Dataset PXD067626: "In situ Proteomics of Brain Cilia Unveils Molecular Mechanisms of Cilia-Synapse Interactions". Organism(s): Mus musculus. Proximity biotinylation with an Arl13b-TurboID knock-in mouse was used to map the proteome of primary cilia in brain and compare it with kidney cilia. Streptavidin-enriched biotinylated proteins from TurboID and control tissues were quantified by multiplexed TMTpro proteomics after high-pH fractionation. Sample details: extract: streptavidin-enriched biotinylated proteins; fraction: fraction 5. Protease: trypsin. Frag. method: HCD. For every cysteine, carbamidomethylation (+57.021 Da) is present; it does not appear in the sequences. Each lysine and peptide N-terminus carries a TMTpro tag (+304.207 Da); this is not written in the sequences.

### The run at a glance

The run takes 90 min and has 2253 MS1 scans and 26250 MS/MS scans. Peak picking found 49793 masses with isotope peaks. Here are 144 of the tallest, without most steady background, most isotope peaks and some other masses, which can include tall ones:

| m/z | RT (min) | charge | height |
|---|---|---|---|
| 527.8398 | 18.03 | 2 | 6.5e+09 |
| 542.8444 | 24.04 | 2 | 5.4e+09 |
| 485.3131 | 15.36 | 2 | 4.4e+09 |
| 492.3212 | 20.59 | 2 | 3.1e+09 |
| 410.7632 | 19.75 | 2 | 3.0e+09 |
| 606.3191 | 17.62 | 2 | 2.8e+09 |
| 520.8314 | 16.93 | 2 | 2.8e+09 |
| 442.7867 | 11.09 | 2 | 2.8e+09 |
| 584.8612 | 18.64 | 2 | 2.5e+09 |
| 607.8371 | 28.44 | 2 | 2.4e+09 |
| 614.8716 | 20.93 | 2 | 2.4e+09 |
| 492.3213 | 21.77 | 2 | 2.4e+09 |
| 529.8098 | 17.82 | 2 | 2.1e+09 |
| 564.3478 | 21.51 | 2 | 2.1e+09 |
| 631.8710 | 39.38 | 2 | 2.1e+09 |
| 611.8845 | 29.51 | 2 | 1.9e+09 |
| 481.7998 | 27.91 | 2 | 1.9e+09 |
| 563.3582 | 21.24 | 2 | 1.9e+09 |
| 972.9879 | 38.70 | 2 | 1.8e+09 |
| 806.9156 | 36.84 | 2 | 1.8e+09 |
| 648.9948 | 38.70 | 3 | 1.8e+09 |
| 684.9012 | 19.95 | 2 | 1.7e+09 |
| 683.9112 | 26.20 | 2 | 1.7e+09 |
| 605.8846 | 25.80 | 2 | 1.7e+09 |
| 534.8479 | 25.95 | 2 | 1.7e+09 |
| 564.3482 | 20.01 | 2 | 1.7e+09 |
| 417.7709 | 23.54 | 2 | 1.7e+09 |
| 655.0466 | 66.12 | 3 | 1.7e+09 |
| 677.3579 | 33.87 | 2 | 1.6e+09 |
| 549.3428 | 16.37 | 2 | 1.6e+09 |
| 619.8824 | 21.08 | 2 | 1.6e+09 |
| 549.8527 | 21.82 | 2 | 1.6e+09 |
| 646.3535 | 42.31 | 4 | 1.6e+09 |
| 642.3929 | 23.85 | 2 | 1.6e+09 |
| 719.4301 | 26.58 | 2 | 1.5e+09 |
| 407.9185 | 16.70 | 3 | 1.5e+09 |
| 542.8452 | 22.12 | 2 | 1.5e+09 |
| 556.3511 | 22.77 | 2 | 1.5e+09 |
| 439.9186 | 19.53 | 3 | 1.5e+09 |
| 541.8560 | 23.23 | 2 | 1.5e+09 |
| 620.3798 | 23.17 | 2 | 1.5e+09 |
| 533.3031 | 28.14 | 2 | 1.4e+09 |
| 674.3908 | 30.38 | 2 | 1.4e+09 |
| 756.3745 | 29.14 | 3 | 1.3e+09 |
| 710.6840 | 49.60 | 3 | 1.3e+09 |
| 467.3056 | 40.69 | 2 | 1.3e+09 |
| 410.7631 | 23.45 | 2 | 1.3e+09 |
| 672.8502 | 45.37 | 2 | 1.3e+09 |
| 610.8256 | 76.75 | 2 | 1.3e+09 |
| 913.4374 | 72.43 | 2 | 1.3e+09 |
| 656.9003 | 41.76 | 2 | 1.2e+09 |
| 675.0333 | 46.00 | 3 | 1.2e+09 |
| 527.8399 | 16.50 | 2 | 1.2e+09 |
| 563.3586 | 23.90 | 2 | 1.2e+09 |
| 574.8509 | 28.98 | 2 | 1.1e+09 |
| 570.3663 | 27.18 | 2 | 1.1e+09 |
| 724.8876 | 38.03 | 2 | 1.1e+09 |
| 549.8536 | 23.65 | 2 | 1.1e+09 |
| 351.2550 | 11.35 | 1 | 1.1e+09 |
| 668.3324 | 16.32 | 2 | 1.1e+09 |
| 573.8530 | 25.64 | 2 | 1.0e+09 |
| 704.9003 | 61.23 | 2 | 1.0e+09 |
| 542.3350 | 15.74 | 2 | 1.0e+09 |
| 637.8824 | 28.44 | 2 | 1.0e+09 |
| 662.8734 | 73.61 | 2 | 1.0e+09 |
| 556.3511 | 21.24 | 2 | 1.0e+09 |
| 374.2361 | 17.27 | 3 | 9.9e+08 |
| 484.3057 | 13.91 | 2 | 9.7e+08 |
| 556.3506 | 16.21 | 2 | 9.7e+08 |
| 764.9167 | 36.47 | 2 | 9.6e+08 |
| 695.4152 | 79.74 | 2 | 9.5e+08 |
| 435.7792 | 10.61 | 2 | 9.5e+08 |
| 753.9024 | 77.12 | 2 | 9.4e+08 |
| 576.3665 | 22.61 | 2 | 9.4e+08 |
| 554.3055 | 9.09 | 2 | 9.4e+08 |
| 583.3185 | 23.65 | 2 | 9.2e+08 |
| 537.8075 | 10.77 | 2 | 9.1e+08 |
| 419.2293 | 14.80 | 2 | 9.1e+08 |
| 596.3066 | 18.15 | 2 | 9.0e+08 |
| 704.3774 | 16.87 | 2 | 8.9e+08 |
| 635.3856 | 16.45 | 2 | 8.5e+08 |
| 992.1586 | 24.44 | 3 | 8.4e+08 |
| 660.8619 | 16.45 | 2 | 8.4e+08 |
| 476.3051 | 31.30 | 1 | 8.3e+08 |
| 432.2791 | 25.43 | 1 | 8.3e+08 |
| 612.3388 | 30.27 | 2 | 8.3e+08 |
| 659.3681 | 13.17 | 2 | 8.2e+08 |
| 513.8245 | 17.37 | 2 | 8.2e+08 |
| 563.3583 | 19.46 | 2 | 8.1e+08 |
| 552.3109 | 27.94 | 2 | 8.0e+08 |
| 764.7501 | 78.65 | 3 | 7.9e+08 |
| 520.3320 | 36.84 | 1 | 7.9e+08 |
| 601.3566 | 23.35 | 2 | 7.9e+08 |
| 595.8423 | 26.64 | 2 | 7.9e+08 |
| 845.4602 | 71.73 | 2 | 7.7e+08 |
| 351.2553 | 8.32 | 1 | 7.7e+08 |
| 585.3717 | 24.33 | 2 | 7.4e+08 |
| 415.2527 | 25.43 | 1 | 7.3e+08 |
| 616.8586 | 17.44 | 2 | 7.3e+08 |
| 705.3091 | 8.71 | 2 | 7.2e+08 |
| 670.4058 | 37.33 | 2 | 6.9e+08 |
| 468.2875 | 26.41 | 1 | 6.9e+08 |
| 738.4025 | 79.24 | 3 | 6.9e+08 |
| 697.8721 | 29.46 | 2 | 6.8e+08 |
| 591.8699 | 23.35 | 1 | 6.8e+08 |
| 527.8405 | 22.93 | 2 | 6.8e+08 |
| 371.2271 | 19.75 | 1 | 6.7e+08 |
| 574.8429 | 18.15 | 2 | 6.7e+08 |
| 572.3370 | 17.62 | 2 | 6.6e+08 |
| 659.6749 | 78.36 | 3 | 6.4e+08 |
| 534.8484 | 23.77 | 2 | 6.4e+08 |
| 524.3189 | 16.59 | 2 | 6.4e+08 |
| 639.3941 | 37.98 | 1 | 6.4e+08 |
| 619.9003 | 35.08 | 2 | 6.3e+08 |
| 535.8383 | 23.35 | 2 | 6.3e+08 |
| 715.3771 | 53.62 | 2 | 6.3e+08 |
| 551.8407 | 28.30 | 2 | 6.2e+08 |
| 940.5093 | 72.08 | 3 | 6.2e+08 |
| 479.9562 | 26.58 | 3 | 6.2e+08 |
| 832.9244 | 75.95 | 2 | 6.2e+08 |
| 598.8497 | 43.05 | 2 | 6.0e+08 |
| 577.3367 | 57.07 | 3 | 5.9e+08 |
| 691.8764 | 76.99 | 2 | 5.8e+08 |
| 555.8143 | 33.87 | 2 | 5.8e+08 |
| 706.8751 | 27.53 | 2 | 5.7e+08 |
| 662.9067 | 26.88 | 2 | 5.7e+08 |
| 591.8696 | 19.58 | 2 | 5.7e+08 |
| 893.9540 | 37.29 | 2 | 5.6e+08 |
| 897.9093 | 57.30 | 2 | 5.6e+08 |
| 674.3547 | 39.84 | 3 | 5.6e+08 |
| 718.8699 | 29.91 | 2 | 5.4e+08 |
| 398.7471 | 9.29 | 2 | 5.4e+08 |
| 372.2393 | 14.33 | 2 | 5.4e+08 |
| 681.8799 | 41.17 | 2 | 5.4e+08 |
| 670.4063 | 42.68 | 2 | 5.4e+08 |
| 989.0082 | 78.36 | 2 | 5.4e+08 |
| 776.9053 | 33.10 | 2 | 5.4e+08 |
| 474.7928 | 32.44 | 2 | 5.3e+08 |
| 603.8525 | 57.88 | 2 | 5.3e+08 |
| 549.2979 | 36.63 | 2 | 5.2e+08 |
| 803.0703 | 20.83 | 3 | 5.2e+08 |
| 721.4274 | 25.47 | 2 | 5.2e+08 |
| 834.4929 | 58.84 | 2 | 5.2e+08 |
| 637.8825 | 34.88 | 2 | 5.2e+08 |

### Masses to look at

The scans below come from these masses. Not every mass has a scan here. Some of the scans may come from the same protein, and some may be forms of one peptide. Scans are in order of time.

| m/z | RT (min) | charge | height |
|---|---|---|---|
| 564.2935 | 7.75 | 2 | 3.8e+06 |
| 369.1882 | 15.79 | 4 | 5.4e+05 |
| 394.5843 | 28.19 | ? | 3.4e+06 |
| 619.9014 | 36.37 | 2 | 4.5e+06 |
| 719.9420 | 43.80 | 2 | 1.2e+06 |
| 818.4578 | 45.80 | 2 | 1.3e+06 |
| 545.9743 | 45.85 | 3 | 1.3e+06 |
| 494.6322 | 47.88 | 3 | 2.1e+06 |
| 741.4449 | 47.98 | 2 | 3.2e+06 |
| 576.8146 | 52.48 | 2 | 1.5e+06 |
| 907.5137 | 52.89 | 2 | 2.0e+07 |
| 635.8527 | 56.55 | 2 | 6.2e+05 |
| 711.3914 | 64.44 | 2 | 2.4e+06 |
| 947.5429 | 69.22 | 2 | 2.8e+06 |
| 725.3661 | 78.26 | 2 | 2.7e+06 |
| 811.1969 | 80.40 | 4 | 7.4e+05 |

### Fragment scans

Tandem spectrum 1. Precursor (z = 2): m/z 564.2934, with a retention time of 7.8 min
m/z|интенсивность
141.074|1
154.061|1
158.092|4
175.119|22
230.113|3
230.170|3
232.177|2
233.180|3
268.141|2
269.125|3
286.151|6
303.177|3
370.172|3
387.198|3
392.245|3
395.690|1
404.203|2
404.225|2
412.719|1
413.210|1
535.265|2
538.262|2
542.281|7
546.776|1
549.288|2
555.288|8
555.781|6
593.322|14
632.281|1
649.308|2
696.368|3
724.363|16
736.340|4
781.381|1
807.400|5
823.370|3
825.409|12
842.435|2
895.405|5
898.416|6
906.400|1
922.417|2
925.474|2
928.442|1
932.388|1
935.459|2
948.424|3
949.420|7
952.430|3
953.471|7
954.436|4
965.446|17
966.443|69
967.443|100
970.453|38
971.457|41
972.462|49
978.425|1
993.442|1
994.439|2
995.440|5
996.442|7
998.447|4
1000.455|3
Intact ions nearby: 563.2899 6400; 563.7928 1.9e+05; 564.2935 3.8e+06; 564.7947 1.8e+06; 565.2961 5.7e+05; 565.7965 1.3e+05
Peptide: SSNMTQR, 99%
Protein: Neurobeachin (Nbea, Q9EPN1)
Fragment annotation:
  158.092 y1-NH3
  175.119 y1
  286.151 y2-NH3
  303.177 y2
  387.198 y3-NH3
  392.245 b1
  404.225 y3
  535.265 y4
  555.288 p-H2O^2
  555.781 p-NH3^2
  593.322 b3
  632.281 y5-NH3
  649.308 y5
  696.368 a4
  724.363 b4
  736.340 y6
  807.400 b5-H2O
  825.409 b5
  925.474 a6
  935.459 b6-H2O
  953.471 b6

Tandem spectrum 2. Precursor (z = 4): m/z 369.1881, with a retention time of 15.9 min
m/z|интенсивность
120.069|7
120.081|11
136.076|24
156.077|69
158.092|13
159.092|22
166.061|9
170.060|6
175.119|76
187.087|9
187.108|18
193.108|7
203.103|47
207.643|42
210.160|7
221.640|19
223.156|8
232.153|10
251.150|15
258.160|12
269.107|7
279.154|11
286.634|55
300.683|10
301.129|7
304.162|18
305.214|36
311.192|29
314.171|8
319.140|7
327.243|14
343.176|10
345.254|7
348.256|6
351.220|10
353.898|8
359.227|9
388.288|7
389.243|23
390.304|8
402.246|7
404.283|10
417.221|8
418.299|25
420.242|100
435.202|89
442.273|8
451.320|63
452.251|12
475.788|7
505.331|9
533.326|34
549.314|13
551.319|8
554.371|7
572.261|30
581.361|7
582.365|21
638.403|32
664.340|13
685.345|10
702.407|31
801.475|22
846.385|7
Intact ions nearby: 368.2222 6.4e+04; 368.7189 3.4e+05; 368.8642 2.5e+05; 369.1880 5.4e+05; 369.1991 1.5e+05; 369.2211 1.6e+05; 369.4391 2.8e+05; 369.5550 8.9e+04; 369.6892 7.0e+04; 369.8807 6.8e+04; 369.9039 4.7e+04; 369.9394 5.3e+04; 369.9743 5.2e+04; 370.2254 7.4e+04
Peptide: WHYEHQNR, 90%
Protein: Neurobeachin (Nbea, Q9EPN1)
Fragment annotation:
  136.076 immonium Y
  158.092 y1-NH3
  159.092 immonium W
  175.119 y1
  305.214 tag ion
  417.221 y3
  846.385 y6

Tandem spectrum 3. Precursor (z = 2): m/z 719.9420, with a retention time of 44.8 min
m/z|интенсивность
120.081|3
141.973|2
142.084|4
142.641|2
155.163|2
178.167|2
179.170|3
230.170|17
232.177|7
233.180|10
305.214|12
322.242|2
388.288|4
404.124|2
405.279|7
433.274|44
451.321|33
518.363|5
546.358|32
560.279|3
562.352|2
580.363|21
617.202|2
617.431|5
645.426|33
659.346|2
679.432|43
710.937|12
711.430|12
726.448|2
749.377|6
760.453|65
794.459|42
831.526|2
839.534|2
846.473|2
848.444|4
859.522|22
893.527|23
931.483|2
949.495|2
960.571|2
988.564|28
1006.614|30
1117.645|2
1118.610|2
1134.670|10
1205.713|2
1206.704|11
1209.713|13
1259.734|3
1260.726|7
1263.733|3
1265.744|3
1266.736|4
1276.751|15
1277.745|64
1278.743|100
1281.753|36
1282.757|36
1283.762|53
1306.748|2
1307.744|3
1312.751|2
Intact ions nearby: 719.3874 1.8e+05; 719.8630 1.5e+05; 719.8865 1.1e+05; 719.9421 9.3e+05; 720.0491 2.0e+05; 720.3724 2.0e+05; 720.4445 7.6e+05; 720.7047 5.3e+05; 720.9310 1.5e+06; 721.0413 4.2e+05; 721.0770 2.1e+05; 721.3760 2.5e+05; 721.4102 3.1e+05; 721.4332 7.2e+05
Peptide: QLVDVEK, 99%
Protein: Ufm1-specific protease 2 (Ufsp2, Q99K23)
Fragment annotation:
  305.214 tag ion
  405.279 a1
  433.274 b1
  451.321 y1
  518.363 a2
  546.358 b2
  562.352 y2-H2O
  580.363 y2
  617.431 a3
  645.426 b3
  679.432 y3
  710.937 p-H2O^2
  711.430 p-NH3^2
  760.453 b4
  794.459 y4
  831.526 a5
  859.522 b5
  893.527 y5
  960.571 a6
  988.564 b6
  1006.614 y6

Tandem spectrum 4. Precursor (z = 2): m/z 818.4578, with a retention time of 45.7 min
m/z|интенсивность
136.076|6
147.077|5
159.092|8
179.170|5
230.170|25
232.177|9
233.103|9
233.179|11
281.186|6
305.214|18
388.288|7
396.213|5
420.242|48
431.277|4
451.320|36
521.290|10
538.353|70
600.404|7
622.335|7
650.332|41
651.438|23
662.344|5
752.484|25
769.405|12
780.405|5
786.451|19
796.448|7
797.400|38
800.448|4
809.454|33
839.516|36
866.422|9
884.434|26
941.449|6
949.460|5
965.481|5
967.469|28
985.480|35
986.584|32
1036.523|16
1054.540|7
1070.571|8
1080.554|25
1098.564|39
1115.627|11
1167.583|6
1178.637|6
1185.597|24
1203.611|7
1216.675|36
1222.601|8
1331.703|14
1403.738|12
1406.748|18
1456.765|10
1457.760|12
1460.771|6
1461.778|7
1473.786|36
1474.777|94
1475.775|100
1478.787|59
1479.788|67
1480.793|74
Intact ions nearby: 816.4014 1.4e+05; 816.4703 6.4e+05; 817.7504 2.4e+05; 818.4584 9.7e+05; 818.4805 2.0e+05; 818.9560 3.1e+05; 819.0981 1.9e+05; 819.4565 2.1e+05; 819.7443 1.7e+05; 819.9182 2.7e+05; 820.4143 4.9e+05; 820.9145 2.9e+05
Peptide: DTEFSTISK, 99%
Protein: Gamma-aminobutyric acid receptor subunit alpha-3 (Gabra3, P26049)
Fragment annotation:
  305.214 tag ion
  420.242 b1
  451.320 y1
  521.290 b2
  538.353 y2
  622.335 a3
  650.332 b3
  651.438 y3
  752.484 y4
  769.405 a4
  797.400 b4
  809.454 p-H2O^2
  839.516 y5
  866.422 b5-H2O
  884.434 b5
  967.469 b6-H2O
  985.480 b6
  986.584 y6
  1070.571 a7
  1080.554 b7-H2O
  1098.564 b7
  1115.627 y7
  1167.583 b8-H2O
  1185.597 b8
  1216.675 y8

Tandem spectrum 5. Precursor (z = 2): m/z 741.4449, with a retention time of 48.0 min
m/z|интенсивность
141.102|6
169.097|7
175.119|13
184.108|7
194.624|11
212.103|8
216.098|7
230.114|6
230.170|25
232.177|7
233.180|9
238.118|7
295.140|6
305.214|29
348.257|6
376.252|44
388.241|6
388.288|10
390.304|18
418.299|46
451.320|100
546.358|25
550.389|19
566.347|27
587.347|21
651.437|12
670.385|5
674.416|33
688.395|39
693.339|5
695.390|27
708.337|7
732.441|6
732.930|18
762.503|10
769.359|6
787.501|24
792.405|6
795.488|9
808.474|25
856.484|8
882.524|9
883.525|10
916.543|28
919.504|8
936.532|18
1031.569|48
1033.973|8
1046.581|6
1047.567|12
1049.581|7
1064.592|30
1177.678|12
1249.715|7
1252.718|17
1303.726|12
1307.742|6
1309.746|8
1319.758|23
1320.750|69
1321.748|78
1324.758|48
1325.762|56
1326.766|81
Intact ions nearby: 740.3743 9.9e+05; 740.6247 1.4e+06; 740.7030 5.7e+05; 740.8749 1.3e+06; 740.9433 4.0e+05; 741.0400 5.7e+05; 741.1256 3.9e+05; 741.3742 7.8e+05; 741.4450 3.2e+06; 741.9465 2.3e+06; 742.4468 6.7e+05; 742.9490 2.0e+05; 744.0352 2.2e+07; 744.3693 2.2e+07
Peptide: LQQLEDK, 99%
Protein: Alpha-1-antiproteinase (SERPINA1, P34955, Bos taurus), a common contaminant
Fragment annotation:
  305.214 tag ion
  390.304 a1
  418.299 b1
  451.320 y1
  546.358 b2
  566.347 y2
  674.416 b3
  695.390 y3
  732.441 p-H2O^2
  732.930 p-NH3^2
  787.501 b4
  808.474 y4
  916.543 b5
  919.504 y5-NH3
  936.532 y5
  1031.569 b6
  1046.581 y6-H2O
  1047.567 y6-NH3
  1064.592 y6
Likely interfering peptide: APNTPASGANGDGSMSQTQSGSTVK, 4+, precursor 740.37. Ions: y2 550.389, b3 587.347, y3 651.437, b4 688.395, y5 795.488, b6 856.484, y6 882.524

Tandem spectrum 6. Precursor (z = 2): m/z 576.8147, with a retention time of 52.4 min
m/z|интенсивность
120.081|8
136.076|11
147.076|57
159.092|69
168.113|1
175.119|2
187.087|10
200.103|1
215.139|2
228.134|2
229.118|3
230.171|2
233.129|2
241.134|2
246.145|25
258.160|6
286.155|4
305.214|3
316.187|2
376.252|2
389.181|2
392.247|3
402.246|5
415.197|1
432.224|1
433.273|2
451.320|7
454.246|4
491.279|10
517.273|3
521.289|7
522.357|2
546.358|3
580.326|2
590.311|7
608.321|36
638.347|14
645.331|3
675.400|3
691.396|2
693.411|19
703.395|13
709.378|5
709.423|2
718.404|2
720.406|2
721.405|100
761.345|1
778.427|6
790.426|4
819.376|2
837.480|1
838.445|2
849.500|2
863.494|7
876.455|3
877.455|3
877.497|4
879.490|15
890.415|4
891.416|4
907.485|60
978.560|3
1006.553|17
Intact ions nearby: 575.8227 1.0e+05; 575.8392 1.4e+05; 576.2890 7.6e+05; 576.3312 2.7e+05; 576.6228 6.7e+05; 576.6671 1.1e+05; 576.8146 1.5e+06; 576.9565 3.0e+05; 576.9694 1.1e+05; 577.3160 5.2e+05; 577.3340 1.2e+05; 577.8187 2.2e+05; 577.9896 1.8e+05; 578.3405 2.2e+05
Peptide: SESIWVQ, 99%
Protein: Neurobeachin (Nbea, Q9EPN1)
Fragment annotation:
  147.076 y1
  159.092 immonium W
  228.134 y2-H2O
  229.118 y2-NH3
  246.145 y2
  258.160 int WV-CO
  286.155 int WV
  305.214 tag ion
  392.247 b1
  415.197 y3-NH3
  432.224 y3
  521.289 b2
  580.326 a3
  590.311 b3-H2O
  608.321 b3
  693.411 a4
  703.395 b4-H2O
  721.405 b4
  879.490 a5
  907.485 b5
  978.560 a6
  1006.553 b6

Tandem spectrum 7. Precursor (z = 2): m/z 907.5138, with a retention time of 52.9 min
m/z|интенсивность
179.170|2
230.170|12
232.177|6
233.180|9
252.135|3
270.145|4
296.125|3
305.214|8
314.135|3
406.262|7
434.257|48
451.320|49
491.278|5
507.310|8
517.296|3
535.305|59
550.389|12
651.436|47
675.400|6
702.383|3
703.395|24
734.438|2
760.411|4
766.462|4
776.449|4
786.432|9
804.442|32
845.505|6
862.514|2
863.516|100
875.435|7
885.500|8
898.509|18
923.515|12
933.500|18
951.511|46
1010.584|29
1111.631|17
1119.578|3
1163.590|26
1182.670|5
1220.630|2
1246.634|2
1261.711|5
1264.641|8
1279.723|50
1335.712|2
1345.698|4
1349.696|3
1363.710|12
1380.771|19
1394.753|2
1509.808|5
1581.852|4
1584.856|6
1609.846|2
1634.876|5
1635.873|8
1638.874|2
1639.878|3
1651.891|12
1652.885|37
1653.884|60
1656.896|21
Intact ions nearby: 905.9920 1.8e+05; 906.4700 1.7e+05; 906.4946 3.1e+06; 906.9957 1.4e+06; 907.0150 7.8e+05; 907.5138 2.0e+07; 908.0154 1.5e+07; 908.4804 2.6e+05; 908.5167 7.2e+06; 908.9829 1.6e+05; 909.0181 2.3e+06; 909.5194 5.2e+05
Peptide: ETPATFPDTVK, 99%
Protein: Neurobeachin (Nbea, Q9EPN1)
Fragment annotation:
  252.135 int TPA-H2O
  270.145 int TPA
  296.125 int PDT-H2O
  305.214 tag ion
  314.135 int PDT
  406.262 a1
  434.257 b1
  451.320 y1
  507.310 a2
  517.296 b2-H2O
  535.305 b2
  550.389 y2
  651.436 y3
  675.400 a4
  703.395 b4
  766.462 y4
  776.449 a5
  786.432 b5-H2O
  804.442 b5
  845.505 y5-H2O
  863.516 y5
  898.509 p-H2O^2
  923.515 a6
  933.500 b6-H2O
  951.511 b6
  1010.584 y6
  1111.631 y7
  1163.590 b8
  1182.670 y8
  1246.634 b9-H2O
  1261.711 y9-H2O
  1264.641 b9
  1279.723 y9
  1335.712 a10
  1345.698 b10-H2O
  1363.710 b10
  1380.771 y10

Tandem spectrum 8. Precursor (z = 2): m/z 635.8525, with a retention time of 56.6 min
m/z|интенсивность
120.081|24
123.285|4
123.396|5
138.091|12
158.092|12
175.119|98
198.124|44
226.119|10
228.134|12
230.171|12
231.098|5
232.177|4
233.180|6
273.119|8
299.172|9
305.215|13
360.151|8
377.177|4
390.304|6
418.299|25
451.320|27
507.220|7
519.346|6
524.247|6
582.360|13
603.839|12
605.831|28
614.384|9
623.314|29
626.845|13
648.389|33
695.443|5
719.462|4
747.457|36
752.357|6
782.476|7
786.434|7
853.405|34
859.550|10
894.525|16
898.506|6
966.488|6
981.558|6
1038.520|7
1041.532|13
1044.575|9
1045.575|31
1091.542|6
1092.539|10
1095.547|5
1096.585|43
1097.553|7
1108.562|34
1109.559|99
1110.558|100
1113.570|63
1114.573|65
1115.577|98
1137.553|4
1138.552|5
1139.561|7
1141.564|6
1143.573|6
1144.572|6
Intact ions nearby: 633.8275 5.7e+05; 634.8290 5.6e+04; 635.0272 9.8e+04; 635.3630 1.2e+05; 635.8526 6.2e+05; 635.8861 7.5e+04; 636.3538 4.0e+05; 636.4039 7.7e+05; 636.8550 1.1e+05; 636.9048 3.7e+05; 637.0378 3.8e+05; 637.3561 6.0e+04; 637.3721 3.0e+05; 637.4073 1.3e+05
Peptide: ITEVFSDR, 99%
Protein: Alpha-1-antiproteinase (SERPINA1, P34955, Bos taurus), a common contaminant
Fragment annotation:
  120.081 immonium F
  158.092 y1-NH3
  175.119 y1
  273.119 y2-NH3
  305.215 tag ion
  360.151 y3-NH3
  377.177 y3
  390.304 a1
  418.299 b1
  507.220 y4-NH3
  519.346 b2
  524.247 y4
  623.314 y5
  626.845 p-H2O^2
  648.389 b3
  719.462 a4
  747.457 b4
  752.357 y6
  853.405 y7
  894.525 b5
  981.558 b6
  1096.585 b7

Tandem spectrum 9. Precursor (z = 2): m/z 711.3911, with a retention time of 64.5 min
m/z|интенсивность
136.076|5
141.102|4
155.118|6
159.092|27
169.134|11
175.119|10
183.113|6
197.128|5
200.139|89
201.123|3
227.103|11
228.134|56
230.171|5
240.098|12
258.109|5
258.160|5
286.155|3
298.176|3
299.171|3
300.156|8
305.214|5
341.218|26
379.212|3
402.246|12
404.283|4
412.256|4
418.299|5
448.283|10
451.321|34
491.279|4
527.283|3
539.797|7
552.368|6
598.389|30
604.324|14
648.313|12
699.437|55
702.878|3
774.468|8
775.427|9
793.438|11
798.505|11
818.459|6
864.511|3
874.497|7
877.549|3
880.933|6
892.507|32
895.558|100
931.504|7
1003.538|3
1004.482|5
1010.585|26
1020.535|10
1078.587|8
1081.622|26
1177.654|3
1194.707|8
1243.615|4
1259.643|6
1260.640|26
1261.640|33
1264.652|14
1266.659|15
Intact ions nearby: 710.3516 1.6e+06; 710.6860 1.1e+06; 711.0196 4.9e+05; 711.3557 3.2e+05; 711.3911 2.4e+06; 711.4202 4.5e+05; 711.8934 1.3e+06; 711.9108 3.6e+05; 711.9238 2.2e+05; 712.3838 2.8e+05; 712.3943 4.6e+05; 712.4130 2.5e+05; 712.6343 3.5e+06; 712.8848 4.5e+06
Peptide: LLQDMDINR, 90%
Protein: a variant or close relative of Neurobeachin (Nbea, Q9EPN1)
Fragment annotation:
  175.119 y1
  305.214 tag ion
  402.246 y3
  418.299 b1
  648.313 y5
  702.878 p-NH3^2
  774.468 b4
  1004.482 y8
  1020.535 b6

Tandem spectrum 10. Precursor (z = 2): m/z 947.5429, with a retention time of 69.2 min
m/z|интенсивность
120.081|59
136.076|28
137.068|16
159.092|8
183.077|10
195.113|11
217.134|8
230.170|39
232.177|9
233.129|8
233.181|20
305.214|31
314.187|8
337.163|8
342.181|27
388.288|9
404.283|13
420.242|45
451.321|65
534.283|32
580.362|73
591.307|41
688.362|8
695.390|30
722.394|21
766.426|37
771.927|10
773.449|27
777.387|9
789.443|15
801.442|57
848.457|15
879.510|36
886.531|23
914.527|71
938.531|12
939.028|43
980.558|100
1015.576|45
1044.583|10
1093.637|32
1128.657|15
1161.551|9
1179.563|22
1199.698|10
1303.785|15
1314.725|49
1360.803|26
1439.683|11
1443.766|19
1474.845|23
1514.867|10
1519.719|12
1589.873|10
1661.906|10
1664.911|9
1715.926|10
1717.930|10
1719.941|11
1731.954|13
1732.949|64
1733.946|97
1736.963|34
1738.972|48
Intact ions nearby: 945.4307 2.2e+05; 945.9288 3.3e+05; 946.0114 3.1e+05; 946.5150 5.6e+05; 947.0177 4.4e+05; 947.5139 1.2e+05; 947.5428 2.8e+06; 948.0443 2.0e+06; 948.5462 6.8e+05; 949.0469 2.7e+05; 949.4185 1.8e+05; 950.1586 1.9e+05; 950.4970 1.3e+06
Peptide: DNGPLITLADEK, 99%
Protein: Neurobeachin (Nbea, Q9EPN1)
Fragment annotation:
  305.214 tag ion
  420.242 b1
  451.321 y1
  534.283 b2
  580.362 y2
  591.307 b3
  688.362 b4
  695.390 y3
  766.426 y4
  773.449 a5
  801.442 b5
  879.510 y5
  886.531 a6
  914.527 b6
  938.531 p-H2O^2
  939.028 p-NH3^2
  980.558 y6
  1015.576 b7
  1093.637 y7
  1128.657 b8
  1199.698 b9
  1303.785 y9
  1314.725 b10
  1360.803 y10
  1443.766 b11
  1474.845 y11

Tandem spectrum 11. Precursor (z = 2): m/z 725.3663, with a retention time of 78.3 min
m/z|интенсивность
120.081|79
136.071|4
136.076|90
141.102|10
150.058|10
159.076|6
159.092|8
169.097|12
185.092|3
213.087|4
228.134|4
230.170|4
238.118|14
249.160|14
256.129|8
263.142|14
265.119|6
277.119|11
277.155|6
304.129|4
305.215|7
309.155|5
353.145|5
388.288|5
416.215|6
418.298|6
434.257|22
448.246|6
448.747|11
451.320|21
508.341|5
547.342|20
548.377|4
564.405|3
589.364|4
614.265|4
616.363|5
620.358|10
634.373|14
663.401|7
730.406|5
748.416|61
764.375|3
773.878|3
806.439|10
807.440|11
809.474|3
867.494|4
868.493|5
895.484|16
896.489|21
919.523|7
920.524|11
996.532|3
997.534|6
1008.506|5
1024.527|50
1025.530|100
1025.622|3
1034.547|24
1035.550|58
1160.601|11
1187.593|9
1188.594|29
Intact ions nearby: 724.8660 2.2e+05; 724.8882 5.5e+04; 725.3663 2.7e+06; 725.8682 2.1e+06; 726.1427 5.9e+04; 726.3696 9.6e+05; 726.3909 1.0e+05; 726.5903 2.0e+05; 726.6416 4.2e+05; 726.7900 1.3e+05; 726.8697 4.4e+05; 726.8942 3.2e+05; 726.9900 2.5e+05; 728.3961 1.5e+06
Peptide: EISNFEYLM, 99%
Protein: Neurobeachin (Nbea, Q9EPN1) (or a close relative)
Fragment annotation:
  120.081 immonium F
  136.076 immonium Y
  150.058 y1
  249.160 int YL-CO
  263.142 y2
  277.119 int FE
  277.155 int YL
  305.215 tag ion
  434.257 b1
  547.342 b2
  616.363 b3-H2O
  634.373 b3
  730.406 b4-H2O
  748.416 b4
  867.494 a5
  895.484 b5
  996.532 a6
  1024.527 b6
  1187.593 b7

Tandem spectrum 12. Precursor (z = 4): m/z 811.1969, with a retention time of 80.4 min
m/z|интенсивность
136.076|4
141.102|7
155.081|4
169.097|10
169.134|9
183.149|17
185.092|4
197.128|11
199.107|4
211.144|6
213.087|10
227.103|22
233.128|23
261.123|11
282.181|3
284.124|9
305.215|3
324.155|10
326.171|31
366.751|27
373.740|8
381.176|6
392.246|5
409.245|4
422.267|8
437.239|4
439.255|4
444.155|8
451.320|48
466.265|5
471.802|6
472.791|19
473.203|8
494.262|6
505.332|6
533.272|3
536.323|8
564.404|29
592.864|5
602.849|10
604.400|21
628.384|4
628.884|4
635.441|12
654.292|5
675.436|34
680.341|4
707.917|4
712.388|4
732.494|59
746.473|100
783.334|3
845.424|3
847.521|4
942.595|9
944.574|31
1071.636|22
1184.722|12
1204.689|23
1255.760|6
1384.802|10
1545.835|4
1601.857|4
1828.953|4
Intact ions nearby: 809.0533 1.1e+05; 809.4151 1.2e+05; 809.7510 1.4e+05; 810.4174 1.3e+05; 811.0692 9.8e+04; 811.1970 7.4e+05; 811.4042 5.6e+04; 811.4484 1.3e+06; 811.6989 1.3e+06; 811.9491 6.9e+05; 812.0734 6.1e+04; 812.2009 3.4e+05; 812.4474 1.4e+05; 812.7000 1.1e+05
Peptide: SLVAAPVEIAECGPEPIPYPDPALK, 99%
Protein: Neurobeachin (Nbea, Q9EPN1)
Fragment annotation:
  136.076 immonium Y
  141.102 int AP-CO
  155.081 int GP
  169.097 int AP
  169.134 int PV-CO
  183.149 int PI-CO
  185.092 int PD-CO
  197.128 int PV
  199.107 int PE-CO
  211.144 int PI
  213.087 int PD
  227.103 int PE
  233.128 int PY-CO
  261.123 int PY
  282.181 int PAL
  284.124 int GPE
  305.215 tag ion
  324.155 int PEP
  326.171 int PVE
  366.751 y4^2
  381.176 int GPEP
  392.246 b1
  437.239 int PEPI
  439.255 int PVEI
  444.155 int ECGP
  451.320 y1
  472.791 y6^2
  473.203 int PYPD
  494.262 int PDPAL
  505.332 b2
  564.404 y2
  602.849 y8^2
  604.400 b3
  635.441 y3
  675.436 b4
  707.917 y10^2
  732.494 y4
  746.473 b5
  847.521 y5
  942.595 b7
  944.574 y6
  1071.636 b8
  1184.722 b9
  1204.689 y8
  1255.760 b10
  1384.802 b11
  1601.857 b13

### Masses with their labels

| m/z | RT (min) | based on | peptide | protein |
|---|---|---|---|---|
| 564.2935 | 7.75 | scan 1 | SSNMTQR | Nbea |
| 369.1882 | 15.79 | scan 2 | WHYEHQNR | Nbea |
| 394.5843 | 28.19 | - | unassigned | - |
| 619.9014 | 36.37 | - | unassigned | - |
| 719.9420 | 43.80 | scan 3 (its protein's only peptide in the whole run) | QLVDVEK | Ufsp2 (rests on one peptide) |
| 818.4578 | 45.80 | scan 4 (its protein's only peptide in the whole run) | DTEFSTISK | Gabra3 (rests on one peptide) |
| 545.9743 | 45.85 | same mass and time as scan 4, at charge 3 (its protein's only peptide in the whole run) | DTEFSTISK | Gabra3 (rests on one peptide) |
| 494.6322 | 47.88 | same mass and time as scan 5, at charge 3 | LQQLEDK | SERPINA1 of Bos taurus, a contaminant |
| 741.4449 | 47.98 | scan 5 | LQQLEDK | SERPINA1 of Bos taurus, a contaminant |
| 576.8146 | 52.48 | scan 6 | SESIWVQ | Nbea |
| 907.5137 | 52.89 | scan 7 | ETPATFPDTVK | Nbea |
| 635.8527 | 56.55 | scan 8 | ITEVFSDR | SERPINA1 of Bos taurus, a contaminant |
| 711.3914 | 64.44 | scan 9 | LLQDMDINR | a variant or close relative of Nbea |
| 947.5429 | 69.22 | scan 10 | DNGPLITLADEK | Nbea |
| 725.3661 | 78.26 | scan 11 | EISNFEYLM | Nbea (or a close relative) |
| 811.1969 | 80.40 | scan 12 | SLVAAPVEIAECGPEPIPYPDPALK | Nbea |

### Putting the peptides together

- Scans 1, 2, 6, 7, 9, 10, 11 and 12: 8 peptides of Neurobeachin (Nbea, Q9EPN1) or of its close relatives.
- Scans 5 and 8: 2 peptides of Alpha-1-antiproteinase (SERPINA1, P34955, Bos taurus), a common contaminant. These scans cover residues 282-288 and 330-337 of its 416 residues.